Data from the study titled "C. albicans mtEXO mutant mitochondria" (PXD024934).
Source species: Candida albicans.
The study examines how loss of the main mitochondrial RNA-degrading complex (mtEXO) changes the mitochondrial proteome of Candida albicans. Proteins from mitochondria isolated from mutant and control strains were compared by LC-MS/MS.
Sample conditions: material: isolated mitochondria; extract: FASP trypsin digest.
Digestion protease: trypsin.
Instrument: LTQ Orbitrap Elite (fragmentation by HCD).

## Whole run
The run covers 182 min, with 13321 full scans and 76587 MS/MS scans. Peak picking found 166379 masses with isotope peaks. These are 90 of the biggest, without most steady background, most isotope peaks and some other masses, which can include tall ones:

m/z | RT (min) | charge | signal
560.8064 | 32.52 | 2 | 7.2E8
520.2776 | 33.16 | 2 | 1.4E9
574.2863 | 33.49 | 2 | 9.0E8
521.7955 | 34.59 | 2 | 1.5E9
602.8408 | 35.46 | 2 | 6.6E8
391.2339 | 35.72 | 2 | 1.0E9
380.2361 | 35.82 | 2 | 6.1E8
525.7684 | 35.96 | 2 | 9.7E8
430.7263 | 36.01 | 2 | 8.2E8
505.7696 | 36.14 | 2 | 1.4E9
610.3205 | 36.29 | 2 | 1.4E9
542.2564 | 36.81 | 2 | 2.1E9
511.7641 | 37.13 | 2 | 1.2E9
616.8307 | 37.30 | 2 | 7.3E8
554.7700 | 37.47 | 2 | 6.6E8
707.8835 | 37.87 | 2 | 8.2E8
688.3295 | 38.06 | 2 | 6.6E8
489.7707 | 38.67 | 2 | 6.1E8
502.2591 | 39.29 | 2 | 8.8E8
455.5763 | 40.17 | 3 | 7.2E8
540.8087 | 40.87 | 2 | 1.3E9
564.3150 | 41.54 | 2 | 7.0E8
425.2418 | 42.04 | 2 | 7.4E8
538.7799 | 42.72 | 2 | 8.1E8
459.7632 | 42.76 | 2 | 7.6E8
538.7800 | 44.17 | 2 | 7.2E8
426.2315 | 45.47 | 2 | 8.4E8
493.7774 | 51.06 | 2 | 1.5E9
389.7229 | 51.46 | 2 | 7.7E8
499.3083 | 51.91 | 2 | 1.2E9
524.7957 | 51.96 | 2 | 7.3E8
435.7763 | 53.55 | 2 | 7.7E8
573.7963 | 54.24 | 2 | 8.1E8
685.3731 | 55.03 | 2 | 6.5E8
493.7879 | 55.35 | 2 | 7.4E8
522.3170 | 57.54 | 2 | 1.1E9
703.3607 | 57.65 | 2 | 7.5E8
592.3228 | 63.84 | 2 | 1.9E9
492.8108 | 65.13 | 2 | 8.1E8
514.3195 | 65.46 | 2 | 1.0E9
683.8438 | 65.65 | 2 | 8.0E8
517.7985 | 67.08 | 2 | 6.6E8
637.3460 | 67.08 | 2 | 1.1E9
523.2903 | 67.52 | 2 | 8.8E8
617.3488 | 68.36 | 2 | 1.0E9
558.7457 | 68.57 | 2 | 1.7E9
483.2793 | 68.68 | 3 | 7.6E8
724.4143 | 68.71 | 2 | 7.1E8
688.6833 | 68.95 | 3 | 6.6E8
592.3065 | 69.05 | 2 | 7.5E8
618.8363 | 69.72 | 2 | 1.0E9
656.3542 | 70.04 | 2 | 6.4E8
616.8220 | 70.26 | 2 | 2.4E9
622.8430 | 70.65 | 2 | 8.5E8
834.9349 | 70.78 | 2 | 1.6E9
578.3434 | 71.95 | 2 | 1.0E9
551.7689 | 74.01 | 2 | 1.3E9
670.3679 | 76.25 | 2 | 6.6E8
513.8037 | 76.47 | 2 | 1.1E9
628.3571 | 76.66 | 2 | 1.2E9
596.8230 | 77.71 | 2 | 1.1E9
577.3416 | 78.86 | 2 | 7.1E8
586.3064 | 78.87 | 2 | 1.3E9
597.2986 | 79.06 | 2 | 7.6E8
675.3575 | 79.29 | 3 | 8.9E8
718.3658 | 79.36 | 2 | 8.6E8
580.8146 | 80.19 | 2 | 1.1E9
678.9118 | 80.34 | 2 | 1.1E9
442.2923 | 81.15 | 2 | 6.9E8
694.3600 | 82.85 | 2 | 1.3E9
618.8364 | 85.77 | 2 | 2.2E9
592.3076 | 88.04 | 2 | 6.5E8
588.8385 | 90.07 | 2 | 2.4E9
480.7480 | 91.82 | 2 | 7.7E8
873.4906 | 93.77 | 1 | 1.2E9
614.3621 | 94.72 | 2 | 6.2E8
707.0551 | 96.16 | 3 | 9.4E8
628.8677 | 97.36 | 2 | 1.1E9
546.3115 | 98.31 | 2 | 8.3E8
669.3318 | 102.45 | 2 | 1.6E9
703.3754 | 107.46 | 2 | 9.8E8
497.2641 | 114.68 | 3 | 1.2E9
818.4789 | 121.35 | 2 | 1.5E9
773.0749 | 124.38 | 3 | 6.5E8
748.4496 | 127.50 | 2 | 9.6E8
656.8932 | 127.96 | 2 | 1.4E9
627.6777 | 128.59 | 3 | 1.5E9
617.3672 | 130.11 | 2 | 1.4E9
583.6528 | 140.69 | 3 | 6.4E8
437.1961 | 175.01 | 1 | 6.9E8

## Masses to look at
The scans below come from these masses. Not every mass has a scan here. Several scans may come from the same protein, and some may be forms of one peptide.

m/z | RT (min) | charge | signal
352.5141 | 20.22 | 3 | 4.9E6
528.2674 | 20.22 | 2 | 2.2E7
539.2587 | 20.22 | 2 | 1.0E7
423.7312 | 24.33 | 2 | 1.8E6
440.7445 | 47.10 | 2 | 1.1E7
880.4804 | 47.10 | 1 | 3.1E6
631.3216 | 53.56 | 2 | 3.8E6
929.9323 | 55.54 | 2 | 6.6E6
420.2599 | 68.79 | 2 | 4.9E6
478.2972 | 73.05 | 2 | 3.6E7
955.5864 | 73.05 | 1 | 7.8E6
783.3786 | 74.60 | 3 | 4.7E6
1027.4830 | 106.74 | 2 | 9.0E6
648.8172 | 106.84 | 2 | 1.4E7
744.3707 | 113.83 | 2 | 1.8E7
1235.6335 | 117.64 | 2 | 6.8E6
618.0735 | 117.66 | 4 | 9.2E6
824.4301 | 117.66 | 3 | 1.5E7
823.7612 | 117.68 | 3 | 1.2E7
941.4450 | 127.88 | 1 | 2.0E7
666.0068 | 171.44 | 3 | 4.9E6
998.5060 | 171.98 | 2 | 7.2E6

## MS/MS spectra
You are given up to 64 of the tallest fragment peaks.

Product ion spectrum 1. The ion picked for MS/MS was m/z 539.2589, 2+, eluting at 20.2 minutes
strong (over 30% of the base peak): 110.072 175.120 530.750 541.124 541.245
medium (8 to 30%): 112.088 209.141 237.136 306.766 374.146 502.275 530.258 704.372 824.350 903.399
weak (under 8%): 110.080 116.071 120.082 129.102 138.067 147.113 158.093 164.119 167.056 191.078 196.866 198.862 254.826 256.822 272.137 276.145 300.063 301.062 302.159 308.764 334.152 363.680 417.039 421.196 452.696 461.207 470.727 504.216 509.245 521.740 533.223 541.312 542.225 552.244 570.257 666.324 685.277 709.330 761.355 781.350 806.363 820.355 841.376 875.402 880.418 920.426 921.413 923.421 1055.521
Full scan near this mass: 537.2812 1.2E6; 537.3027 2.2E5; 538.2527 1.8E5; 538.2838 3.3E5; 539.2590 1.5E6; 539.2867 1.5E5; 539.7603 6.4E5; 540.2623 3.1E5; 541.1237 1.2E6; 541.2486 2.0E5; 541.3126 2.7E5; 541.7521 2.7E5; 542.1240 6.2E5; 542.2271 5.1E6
Proposed peptide: HVDASGSINR and a sodium ion in place of a proton (+21.982 Da), position not fixed by the fragments
Confidence: weak, 40%
Protein: Small ribosomal subunit protein eS19 (RPS19A, A0A1D8PK61), if the peptide is right
Fragment annotation:
mz,ion
175.120,y1
704.372,y7
841.376,y8
421.196,y8^2
470.727,y9^2
237.136,b2
374.146,b3
903.399,b9
158.093,y1-NH3
272.137,y2-NH3
824.350,y8-NH3
923.421,y9-NH3
209.141,a2
875.402,a9
530.258,p-H2O^2
530.750,p-NH3^2
110.072,imm. H
112.088,imm. R-NH3

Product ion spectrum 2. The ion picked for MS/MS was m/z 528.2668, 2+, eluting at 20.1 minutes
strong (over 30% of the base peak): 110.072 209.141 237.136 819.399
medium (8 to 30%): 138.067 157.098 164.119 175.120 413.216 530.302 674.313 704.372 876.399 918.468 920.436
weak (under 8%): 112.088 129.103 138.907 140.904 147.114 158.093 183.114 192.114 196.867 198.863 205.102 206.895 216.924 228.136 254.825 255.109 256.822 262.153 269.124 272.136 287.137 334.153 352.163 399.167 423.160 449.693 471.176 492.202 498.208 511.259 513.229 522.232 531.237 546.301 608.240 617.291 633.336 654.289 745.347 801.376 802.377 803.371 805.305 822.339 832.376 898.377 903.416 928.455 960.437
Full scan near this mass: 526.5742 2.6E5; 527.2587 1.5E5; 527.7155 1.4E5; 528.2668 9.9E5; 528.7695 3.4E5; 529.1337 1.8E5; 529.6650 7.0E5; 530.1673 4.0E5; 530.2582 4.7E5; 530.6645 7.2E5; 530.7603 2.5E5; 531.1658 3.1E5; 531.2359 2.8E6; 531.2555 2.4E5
Proposed peptide: HVDASGSINR
Confidence: very strong, 99%
Protein: Small ribosomal subunit protein eS19 (RPS19A, A0A1D8PK61)
Fragment annotation:
mz,ion
175.120,y1
546.301,y5
633.336,y6
704.372,y7
819.399,y8
918.468,y9
237.136,b2
352.163,b3
654.289,b7
158.093,y1-NH3
272.136,y2-NH3
802.377,y8-NH3
334.153,b3-H2O
209.141,a2
228.136,IN internal
110.072,imm. H
112.088,imm. R-NH3

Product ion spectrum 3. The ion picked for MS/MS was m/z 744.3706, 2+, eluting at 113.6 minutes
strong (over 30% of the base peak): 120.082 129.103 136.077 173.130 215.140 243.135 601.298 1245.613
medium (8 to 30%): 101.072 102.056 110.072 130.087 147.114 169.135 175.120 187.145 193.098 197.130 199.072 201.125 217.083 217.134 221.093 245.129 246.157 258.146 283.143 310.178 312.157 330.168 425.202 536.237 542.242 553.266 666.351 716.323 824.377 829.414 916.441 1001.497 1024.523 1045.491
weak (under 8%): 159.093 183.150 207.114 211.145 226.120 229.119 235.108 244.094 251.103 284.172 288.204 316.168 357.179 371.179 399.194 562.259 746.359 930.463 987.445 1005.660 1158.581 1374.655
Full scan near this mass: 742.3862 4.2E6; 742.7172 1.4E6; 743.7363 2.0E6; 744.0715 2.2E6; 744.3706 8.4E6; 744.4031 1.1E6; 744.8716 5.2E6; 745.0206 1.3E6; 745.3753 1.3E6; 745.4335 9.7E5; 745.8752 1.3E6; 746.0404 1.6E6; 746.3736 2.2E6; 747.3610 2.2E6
Proposed peptide: IESLESYLQDYK
Confidence: very strong, 99%
Protein: Ifg3p (IFG3, A0A1D8PMX7)
Fragment annotation:
mz,ion
147.114,y1
310.178,y2
425.202,y3
553.266,y4
666.351,y5
829.414,y6
916.441,y7
1045.491,y8
1158.581,y9
1245.613,y10
1374.655,y11
243.135,b2
330.168,b3
129.103,y1-H2O
130.087,y1-NH3
536.237,y4-NH3
312.157,b3-H2O
215.140,a2
173.130,SL-CO internal
199.072,ES-H2O internal
201.125,SL internal
217.083,ES internal
244.094,QD internal
251.103,SY internal
357.179,LQD internal
101.072,imm. Q
102.056,imm. E
136.077,imm. Y

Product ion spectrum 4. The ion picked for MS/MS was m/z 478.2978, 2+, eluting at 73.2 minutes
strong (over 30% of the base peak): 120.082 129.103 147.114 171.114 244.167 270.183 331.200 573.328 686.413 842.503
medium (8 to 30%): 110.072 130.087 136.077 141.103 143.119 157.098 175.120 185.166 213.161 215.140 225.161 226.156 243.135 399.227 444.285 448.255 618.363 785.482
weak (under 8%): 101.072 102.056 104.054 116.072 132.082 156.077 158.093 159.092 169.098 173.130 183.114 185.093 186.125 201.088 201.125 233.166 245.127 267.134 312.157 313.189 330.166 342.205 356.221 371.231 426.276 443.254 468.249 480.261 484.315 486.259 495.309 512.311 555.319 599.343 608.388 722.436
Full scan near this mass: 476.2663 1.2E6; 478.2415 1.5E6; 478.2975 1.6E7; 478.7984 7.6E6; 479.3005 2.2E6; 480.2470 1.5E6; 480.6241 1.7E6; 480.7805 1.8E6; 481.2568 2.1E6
Proposed peptide: IGVLEISPK
Confidence: very strong, 99%
Protein: Small ribosomal subunit protein eS19 (RPS19A, A0A1D8PK61)
Fragment annotation:
mz,ion
147.114,y1
244.167,y2
331.200,y3
444.285,y4
573.328,y5
686.413,y6
785.482,y7
842.503,y8
171.114,b2
270.183,b3
512.311,b5
129.103,y1-H2O
130.087,y1-NH3
226.156,y2-H2O
313.189,y3-H2O
426.276,y4-H2O
555.319,y5-H2O
143.119,a2
484.315,a5
157.098,GV internal
173.130,IS-CO internal
183.114,IS-H2O internal
185.093,SP internal
185.166,VL-CO internal
201.125,IS internal
213.161,VL internal
215.140,LE-CO internal
243.135,LE internal
312.157,EIS-H2O internal
330.166,EIS internal
342.205,VLE internal
356.221,LEI internal
399.227,GVLE internal
443.254,LEIS internal
102.056,imm. E

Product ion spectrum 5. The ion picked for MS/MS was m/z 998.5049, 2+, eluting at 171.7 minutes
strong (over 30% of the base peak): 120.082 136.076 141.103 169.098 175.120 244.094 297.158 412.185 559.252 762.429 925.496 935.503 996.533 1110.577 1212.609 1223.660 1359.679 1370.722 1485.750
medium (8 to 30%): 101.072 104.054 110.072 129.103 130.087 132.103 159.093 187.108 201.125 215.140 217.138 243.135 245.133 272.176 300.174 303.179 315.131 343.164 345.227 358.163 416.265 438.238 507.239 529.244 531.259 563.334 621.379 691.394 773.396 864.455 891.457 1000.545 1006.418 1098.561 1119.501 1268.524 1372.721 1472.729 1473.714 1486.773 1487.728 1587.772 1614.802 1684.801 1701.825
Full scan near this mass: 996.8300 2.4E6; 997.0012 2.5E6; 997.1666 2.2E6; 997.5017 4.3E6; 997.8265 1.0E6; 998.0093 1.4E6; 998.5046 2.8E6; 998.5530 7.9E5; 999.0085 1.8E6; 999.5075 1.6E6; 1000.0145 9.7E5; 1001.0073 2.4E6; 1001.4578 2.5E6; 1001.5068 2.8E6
Proposed peptide: DVPAQDFINAYAQFLQR
Confidence: very strong, 99%
Protein: Small ribosomal subunit protein eS19 (RPS19A, A0A1D8PK61)
Fragment annotation:
mz,ion
175.120,y1
303.179,y2
416.265,y3
563.334,y4
691.394,y5
762.429,y6
925.496,y7
996.533,y8
1110.577,y9
1223.660,y10
1370.722,y11
1485.750,y12
891.457,y15^2
187.108,a2
297.158,PAQ internal
315.131,AQD internal
412.185,PAQD internal
559.252,PAQDF internal
101.072,imm. Q
120.082,imm. F
136.076,imm. Y

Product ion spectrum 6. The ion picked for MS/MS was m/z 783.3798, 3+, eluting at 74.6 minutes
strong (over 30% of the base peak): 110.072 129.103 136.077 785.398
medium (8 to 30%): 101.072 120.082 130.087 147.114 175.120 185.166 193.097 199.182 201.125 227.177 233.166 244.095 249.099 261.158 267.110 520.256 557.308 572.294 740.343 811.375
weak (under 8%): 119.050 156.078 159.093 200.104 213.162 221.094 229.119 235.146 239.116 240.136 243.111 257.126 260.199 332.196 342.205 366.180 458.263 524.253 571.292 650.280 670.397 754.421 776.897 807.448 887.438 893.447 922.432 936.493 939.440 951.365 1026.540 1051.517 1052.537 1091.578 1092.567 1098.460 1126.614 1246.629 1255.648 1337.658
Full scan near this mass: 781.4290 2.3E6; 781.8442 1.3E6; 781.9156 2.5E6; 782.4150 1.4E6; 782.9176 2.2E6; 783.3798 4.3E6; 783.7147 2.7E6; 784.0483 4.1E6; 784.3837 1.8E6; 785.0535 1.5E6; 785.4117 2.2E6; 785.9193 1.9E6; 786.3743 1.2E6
Proposed peptide: ILIHNYGASGYGYQAGYGMANK
Confidence: very strong, 99%
Protein: Ifg3p (IFG3, A0A1D8PMX7)
Fragment annotation:
mz,ion
147.114,y1
261.158,y2
332.196,y3
520.256,y5
740.343,y7
811.375,y8
939.440,y9
227.177,b2
754.421,b6
1026.540,b10
1246.629,b12
129.103,y1-H2O
130.087,y1-NH3
199.182,a2
257.126,QAG internal
101.072,imm. Q
110.072,imm. H
136.077,imm. Y
Likely also present: LLDAVDEHIPTPSR/2 at m/z 781.92, with y1 175.120, b3 342.205, y5 557.308, y7 807.448, y8 936.493, y9 1051.517

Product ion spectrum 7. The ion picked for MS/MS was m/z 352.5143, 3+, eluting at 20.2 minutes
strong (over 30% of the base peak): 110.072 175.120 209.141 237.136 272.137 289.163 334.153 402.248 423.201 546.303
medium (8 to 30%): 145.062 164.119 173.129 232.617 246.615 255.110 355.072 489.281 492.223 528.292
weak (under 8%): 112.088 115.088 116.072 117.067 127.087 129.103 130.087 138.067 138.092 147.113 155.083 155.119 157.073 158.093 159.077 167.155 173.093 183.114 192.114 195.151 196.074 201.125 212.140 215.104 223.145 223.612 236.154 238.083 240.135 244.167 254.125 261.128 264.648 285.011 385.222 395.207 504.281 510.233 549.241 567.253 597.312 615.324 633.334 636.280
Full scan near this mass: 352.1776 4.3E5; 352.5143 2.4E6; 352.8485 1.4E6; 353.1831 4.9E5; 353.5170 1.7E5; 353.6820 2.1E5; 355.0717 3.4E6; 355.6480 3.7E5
Same neutral mass as scan 2, at another charge and at about the same time. The peaks in common include scan 2's b2, y1, y5 and y6.
Proposed peptide: HVDASGSINR
Confidence: very strong, 99%
Protein: Small ribosomal subunit protein eS19 (RPS19A, A0A1D8PK61)
Fragment annotation:
mz,ion
175.120,y1
289.163,y2
402.248,y3
489.281,y4
546.303,y5
633.334,y6
237.136,b2
423.201,b4
510.233,b5
567.253,b6
158.093,y1-NH3
272.137,y2-NH3
385.222,y3-NH3
528.292,y5-H2O
264.648,y5-H2O^2
615.324,y6-H2O
334.153,b3-H2O
492.223,b5-H2O
246.615,b5-H2O^2
549.241,b6-H2O
636.280,b7-H2O
209.141,a2
395.207,a4
117.067,SG-CO internal
145.062,SG internal
159.077,AS internal
173.129,SI-CO internal
183.114,SI-H2O internal
201.125,SI internal
215.104,VD internal
110.072,imm. H
112.088,imm. R-NH3

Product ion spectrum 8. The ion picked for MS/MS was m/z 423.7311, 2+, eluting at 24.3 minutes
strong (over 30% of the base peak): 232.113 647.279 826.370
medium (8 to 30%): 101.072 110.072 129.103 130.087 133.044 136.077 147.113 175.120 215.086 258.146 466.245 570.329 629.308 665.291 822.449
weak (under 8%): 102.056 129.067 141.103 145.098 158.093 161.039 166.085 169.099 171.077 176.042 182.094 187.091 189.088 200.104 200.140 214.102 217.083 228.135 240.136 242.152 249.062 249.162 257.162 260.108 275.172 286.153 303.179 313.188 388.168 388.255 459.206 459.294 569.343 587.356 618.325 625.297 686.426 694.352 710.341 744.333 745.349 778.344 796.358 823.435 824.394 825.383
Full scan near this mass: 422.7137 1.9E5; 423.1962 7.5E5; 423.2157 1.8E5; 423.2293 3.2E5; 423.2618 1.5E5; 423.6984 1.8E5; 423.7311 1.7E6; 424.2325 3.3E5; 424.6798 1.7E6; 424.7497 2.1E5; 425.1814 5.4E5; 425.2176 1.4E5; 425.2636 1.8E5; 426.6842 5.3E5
Proposed peptide: C(+57.02)VQALQK
Confidence: very strong, 99%
Protein: Small ribosomal subunit protein eS19 (RPS19A, A0A1D8PK61)
Fragment annotation:
mz,ion
147.113,y1
275.172,y2
388.255,y3
459.294,y4
587.356,y5
686.426,y6
260.108,b2
388.168,b3
459.206,b4
129.103,y1-H2O
130.087,y1-NH3
257.162,y2-H2O
258.146,y2-NH3
570.329,y5-NH3
133.044,a1
232.113,a2
313.188,QAL internal
101.072,imm. Q

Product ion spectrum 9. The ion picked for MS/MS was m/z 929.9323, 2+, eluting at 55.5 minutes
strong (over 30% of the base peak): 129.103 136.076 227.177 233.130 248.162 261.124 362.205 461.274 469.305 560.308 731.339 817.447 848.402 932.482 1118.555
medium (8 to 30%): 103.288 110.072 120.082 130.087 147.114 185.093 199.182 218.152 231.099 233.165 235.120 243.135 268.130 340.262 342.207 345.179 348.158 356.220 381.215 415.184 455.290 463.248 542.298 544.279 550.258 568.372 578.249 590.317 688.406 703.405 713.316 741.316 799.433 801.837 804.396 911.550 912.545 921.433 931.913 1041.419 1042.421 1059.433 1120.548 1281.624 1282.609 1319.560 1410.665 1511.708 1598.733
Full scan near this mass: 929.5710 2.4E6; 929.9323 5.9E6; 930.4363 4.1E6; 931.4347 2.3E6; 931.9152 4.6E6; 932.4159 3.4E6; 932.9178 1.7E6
Proposed peptide: YPSTEYWDEKPSQTK
Confidence: very strong, 99%
Protein: Ifg3p (IFG3, A0A1D8PMX7)
Fragment annotation:
mz,ion
147.114,y1
248.162,y2
560.308,y5
688.406,y6
817.447,y7
932.482,y8
1118.555,y9
1281.624,y10
1410.665,y11
1511.708,y12
1598.733,y13
848.402,y14^2
261.124,b2
348.158,b3
578.249,b5
741.316,b6
1042.421,b8
129.103,y1-H2O
130.087,y1-NH3
542.298,y5-H2O
799.433,y7-H2O
233.130,a2
550.258,a5
713.316,a6
185.093,PS internal
231.099,TE internal
415.184,PSTE internal
136.076,imm. Y

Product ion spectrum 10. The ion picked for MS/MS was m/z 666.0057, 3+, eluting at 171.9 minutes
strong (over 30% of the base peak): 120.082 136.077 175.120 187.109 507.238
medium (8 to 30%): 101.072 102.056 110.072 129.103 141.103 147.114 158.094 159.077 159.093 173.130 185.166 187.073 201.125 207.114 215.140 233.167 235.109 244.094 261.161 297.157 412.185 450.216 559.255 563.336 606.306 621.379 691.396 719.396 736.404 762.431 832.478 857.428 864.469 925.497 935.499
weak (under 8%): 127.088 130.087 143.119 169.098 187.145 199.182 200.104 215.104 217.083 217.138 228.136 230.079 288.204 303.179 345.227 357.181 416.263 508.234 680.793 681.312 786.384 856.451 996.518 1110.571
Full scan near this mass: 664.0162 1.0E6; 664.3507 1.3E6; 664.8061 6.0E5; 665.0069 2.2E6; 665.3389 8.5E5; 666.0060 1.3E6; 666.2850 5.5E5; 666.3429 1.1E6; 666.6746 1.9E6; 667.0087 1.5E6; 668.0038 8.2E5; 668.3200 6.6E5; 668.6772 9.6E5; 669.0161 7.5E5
The same neutral mass as scan 5, at another charge and at about the same time. The peaks in common include scan 5's y2, y3, y4, y5, y6, y7, y8 and y9.
Proposed peptide: DVPAQDFINAYAQFLQR
Confidence: very strong, 99%
Protein: Small ribosomal subunit protein eS19 (RPS19A, A0A1D8PK61)
Fragment annotation:
mz,ion
175.120,y1
303.179,y2
416.263,y3
563.336,y4
691.396,y5
762.431,y6
925.497,y7
996.518,y8
1110.571,y9
215.104,b2
158.094,y1-NH3
187.109,a2
297.157,PAQ internal
412.185,PAQD internal
559.255,PAQDF internal
101.072,imm. Q
120.082,imm. F
136.077,imm. Y

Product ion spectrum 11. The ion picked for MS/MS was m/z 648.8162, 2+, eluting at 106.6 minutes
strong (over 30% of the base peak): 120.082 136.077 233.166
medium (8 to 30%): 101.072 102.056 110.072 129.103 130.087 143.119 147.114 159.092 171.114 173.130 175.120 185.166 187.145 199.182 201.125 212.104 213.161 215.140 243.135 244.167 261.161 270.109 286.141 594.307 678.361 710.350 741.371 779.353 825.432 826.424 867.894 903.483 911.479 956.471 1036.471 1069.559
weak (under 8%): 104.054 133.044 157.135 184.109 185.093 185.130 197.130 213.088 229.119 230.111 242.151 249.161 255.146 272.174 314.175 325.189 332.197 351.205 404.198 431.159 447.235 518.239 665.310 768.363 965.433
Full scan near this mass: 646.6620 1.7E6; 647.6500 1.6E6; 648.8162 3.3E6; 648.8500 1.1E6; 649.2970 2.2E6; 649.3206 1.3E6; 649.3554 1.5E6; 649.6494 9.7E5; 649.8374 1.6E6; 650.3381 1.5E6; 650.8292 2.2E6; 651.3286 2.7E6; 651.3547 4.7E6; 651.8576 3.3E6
Proposed peptide: FLAWNFNC(+57.02)PK
Confidence: very strong, 99%
Protein: Ifg3p (IFG3, A0A1D8PMX7)
Fragment annotation:
mz,ion
147.114,y1
244.167,y2
404.198,y3
518.239,y4
665.310,y5
779.353,y6
965.433,y7
1036.471,y8
261.161,b2
332.197,b3
129.103,y1-H2O
130.087,y1-NH3
233.166,a2
120.082,imm. F
133.044,imm. C(cam)
159.092,imm. W

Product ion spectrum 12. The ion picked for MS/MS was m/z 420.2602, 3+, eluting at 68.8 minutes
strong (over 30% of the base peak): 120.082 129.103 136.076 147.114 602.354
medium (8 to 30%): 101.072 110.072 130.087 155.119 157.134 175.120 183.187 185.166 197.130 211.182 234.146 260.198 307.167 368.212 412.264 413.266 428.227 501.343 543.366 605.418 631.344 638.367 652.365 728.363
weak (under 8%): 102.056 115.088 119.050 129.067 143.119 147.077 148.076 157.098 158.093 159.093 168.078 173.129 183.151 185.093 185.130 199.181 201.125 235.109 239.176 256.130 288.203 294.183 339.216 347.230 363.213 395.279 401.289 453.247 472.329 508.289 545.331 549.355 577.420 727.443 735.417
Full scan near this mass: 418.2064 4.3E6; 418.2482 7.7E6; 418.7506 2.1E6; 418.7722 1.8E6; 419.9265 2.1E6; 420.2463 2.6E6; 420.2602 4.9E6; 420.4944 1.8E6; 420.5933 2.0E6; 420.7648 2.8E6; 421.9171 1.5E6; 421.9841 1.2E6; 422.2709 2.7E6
Proposed peptide: no confident match

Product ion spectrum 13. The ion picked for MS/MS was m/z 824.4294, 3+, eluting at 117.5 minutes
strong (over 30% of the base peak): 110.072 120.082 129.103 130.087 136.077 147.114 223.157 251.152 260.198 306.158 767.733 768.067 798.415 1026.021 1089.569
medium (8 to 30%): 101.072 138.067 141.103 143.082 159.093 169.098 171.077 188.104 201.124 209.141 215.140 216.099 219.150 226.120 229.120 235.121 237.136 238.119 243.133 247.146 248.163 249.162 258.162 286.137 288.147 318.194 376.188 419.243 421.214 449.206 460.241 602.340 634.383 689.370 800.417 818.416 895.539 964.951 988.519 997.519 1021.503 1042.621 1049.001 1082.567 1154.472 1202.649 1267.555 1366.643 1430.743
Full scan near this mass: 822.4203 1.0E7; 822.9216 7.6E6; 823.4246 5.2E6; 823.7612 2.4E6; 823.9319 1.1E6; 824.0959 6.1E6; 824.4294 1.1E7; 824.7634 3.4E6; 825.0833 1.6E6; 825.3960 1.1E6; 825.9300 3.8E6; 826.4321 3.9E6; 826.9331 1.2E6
Proposed peptide: APHIMENVLSWGDREPTYIIK picked at isotope +2
Confidence: strong, 90%
Protein: Ifg3p (IFG3, A0A1D8PMX7)
Fragment annotation:
mz,ion
147.114,y1
260.198,y2
689.370,y11^2
1026.021,y17^2
1082.567,y18^2
767.733,y19^3
169.098,b2
306.158,b3
419.243,b4
1049.001,b18^2
129.103,y1-H2O
130.087,y1-NH3
288.147,b3-H2O
141.103,a2
110.072,imm. H
136.077,imm. Y
159.093,imm. W
768.067,y19^3 M+1

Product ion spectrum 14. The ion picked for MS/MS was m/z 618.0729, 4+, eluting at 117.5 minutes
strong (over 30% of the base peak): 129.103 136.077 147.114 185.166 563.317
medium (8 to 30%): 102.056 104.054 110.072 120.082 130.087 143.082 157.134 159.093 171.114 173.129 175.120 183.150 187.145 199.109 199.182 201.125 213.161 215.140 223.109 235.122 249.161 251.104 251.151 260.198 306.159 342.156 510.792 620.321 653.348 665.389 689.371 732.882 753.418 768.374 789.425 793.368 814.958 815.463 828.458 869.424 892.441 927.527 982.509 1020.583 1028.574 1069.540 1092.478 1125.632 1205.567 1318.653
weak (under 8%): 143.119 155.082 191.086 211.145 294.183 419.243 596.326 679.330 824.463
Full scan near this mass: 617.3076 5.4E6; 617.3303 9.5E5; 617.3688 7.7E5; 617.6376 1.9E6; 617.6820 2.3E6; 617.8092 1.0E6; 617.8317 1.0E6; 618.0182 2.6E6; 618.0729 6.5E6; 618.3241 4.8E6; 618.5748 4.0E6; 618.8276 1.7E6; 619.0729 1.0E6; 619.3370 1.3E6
Proposed peptide: APHIMENVLSWGDREPTYIIK
Confidence: very strong, 99%
Protein: Ifg3p (IFG3, A0A1D8PMX7)
Fragment annotation:
mz,ion
147.114,y1
260.198,y2
187.145,y3^2
596.326,y10^2
689.371,y11^2
732.882,y12^2
789.425,y13^2
306.159,b3
419.243,b4
679.330,b6
793.368,b7
892.441,b8
129.103,y1-H2O
130.087,y1-NH3
102.056,imm. E
104.054,imm. M
110.072,imm. H
136.077,imm. Y
159.093,imm. W

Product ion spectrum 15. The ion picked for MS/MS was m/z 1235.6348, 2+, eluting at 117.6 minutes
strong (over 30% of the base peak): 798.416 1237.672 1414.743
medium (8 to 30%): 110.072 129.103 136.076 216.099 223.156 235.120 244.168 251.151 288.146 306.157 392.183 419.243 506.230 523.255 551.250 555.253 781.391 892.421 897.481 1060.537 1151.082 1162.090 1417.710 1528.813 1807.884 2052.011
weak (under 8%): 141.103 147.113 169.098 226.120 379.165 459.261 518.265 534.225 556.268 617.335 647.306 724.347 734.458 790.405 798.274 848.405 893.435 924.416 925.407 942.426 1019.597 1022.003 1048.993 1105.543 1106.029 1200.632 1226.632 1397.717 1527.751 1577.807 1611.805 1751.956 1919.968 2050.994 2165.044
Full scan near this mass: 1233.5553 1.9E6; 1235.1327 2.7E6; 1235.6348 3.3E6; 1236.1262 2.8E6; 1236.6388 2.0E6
Proposed peptide: ATTNYIDYLPASVYVPQNSQPK picked at isotope +1
Confidence: strong, 90%
Fragment annotation:
mz,ion
147.113,y1
244.168,y2
459.261,y4
798.416,y7
897.481,y8
1060.537,y9
1414.743,y13
551.250,b5
942.426,b8
129.103,y1-H2O
781.391,y7-NH3
1397.717,y13-NH3
534.225,b5-NH3
647.306,b6-NH3
924.416,b8-H2O
925.407,b8-NH3
523.255,a5
379.165,TNY internal
392.183,YID internal
506.230,NYID internal
518.265,PASVY internal
555.253,YIDY internal
617.335,PASVYV internal
136.076,imm. Y

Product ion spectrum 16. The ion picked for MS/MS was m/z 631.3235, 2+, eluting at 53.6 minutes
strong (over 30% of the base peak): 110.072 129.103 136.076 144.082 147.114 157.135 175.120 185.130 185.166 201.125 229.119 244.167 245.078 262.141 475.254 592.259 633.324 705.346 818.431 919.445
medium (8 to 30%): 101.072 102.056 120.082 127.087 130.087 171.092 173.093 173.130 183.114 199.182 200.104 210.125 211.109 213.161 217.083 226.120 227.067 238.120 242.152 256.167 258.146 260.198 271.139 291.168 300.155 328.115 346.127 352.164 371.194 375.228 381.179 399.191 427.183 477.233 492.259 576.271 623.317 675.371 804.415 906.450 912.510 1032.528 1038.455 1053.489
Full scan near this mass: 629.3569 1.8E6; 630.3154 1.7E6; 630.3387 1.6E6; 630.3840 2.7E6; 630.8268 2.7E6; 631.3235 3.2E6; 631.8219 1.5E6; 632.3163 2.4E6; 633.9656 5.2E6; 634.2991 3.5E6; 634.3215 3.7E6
Proposed peptide: EVIDESLPSGSK picked at isotope +1
Confidence: very strong, 99%
Protein: Ifg3p (IFG3, A0A1D8PMX7)
Fragment annotation:
mz,ion
147.114,y1
291.168,y3
475.254,y5
675.371,y7
804.415,y8
919.445,y9
1032.528,y10
229.119,b2
129.103,y1-H2O
130.087,y1-NH3
211.109,b2-H2O
102.056,a1
201.125,a2

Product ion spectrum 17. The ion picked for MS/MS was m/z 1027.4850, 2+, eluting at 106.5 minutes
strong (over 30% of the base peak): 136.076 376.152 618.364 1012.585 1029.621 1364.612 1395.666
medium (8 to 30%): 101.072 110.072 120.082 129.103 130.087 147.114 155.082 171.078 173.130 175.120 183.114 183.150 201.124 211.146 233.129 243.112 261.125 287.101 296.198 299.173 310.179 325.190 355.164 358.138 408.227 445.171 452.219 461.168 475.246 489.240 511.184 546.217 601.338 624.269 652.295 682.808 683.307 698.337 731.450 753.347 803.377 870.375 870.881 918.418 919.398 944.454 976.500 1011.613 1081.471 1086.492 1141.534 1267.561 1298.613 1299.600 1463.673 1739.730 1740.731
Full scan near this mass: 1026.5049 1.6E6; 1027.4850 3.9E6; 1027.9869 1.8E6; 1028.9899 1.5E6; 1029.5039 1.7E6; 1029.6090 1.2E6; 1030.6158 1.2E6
Proposed peptide: TSAGNDLPPQEAETWFYK
Confidence: strong, 90%
Protein: Small ribosomal subunit protein eS19 (RPS19A, A0A1D8PK61)
Fragment annotation:
mz,ion
147.114,y1
310.179,y2
944.454,y7
1298.613,y10
1395.666,y11
698.337,y11^2
546.217,b6
129.103,y1-H2O
130.087,y1-NH3
171.078,b2-H2O
243.112,AGN internal
287.101,GND internal
355.164,PQE internal
358.138,AGND internal
452.219,PPQE internal
652.295,PPQEAE internal
101.072,imm. Q
120.082,imm. F
136.076,imm. Y
Likely also present: VTLPYDPWYDEAQHYR/2 at m/z 1026.98, with y1 175.120, b2 201.124, y3 475.246, y8 1081.471, y9 1267.561, y10 1364.612

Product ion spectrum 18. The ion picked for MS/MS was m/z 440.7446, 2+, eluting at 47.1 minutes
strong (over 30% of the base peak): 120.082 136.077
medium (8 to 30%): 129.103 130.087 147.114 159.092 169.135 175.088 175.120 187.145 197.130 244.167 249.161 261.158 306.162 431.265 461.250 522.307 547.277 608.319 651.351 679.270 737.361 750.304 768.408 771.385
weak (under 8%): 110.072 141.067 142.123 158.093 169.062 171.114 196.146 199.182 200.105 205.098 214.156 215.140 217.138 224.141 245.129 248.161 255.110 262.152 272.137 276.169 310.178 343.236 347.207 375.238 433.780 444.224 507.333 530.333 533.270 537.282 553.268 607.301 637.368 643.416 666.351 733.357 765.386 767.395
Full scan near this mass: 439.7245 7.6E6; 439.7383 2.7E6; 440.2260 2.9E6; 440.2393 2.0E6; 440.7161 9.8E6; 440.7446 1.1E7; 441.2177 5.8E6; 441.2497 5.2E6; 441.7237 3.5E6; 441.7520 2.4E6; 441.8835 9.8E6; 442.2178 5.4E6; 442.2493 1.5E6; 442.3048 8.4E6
Proposed peptide: LTLENYK
Confidence: very strong, 99%
Protein: Serine/threonine-protein phosphatase (PPT1, A0A1D8PJ89)
Fragment annotation:
mz,ion
147.114,y1
310.178,y2
553.268,y4
666.351,y5
767.395,y6
215.140,b2
129.103,y1-H2O
130.087,y1-NH3
197.130,b2-H2O
187.145,a2
136.077,imm. Y

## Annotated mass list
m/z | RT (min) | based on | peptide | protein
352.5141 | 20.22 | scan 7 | HVDASGSINR | RPS19A
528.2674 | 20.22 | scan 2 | HVDASGSINR | RPS19A
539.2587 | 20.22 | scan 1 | HVDASGSINR with a sodium ion in place of a proton (+21.982 Da) (unlocalised) (only a guess) | RPS19A, if the peptide is right
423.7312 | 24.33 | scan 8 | C(+57.02)VQALQK | RPS19A
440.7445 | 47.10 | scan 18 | LTLENYK | PPT1
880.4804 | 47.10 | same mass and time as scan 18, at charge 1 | LTLENYK | PPT1
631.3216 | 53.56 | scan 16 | EVIDESLPSGSK picked at isotope +1 | IFG3
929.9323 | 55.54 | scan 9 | YPSTEYWDEKPSQTK | IFG3
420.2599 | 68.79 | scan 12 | no label | -
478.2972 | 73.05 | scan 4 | IGVLEISPK | RPS19A
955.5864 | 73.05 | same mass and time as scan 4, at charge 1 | IGVLEISPK | RPS19A
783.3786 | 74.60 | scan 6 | ILIHNYGASGYGYQAGYGMANK | IFG3
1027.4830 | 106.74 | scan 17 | TSAGNDLPPQEAETWFYK | RPS19A
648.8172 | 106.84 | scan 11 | FLAWNFNC(+57.02)PK | IFG3
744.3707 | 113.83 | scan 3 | IESLESYLQDYK | IFG3
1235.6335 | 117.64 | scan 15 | ATTNYIDYLPASVYVPQNSQPK picked at isotope +1 | -
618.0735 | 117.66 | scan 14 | APHIMENVLSWGDREPTYIIK | IFG3
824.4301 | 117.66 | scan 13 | APHIMENVLSWGDREPTYIIK picked at isotope +2 | IFG3
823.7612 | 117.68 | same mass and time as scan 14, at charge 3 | APHIMENVLSWGDREPTYIIK | IFG3
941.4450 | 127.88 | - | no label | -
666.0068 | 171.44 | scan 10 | DVPAQDFINAYAQFLQR | RPS19A
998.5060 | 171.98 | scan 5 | DVPAQDFINAYAQFLQR | RPS19A

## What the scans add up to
- Scans 2, 4, 5, 7, 8, 10 and 17: 5 peptides of Small ribosomal subunit protein eS19 (RPS19A, A0A1D8PK61). These scans cover residues 8-24, 39-56, 93-102 and 104-119 of its 145 residues. Scan 1 may belong here too.
- Scans 3, 6, 9, 11, 13, 14 and 16: 6 peptides of Ifg3p (IFG3, A0A1D8PMX7). These scans cover residues 92-130, 135-144, 211-231 and 315-336 of its 347 residues.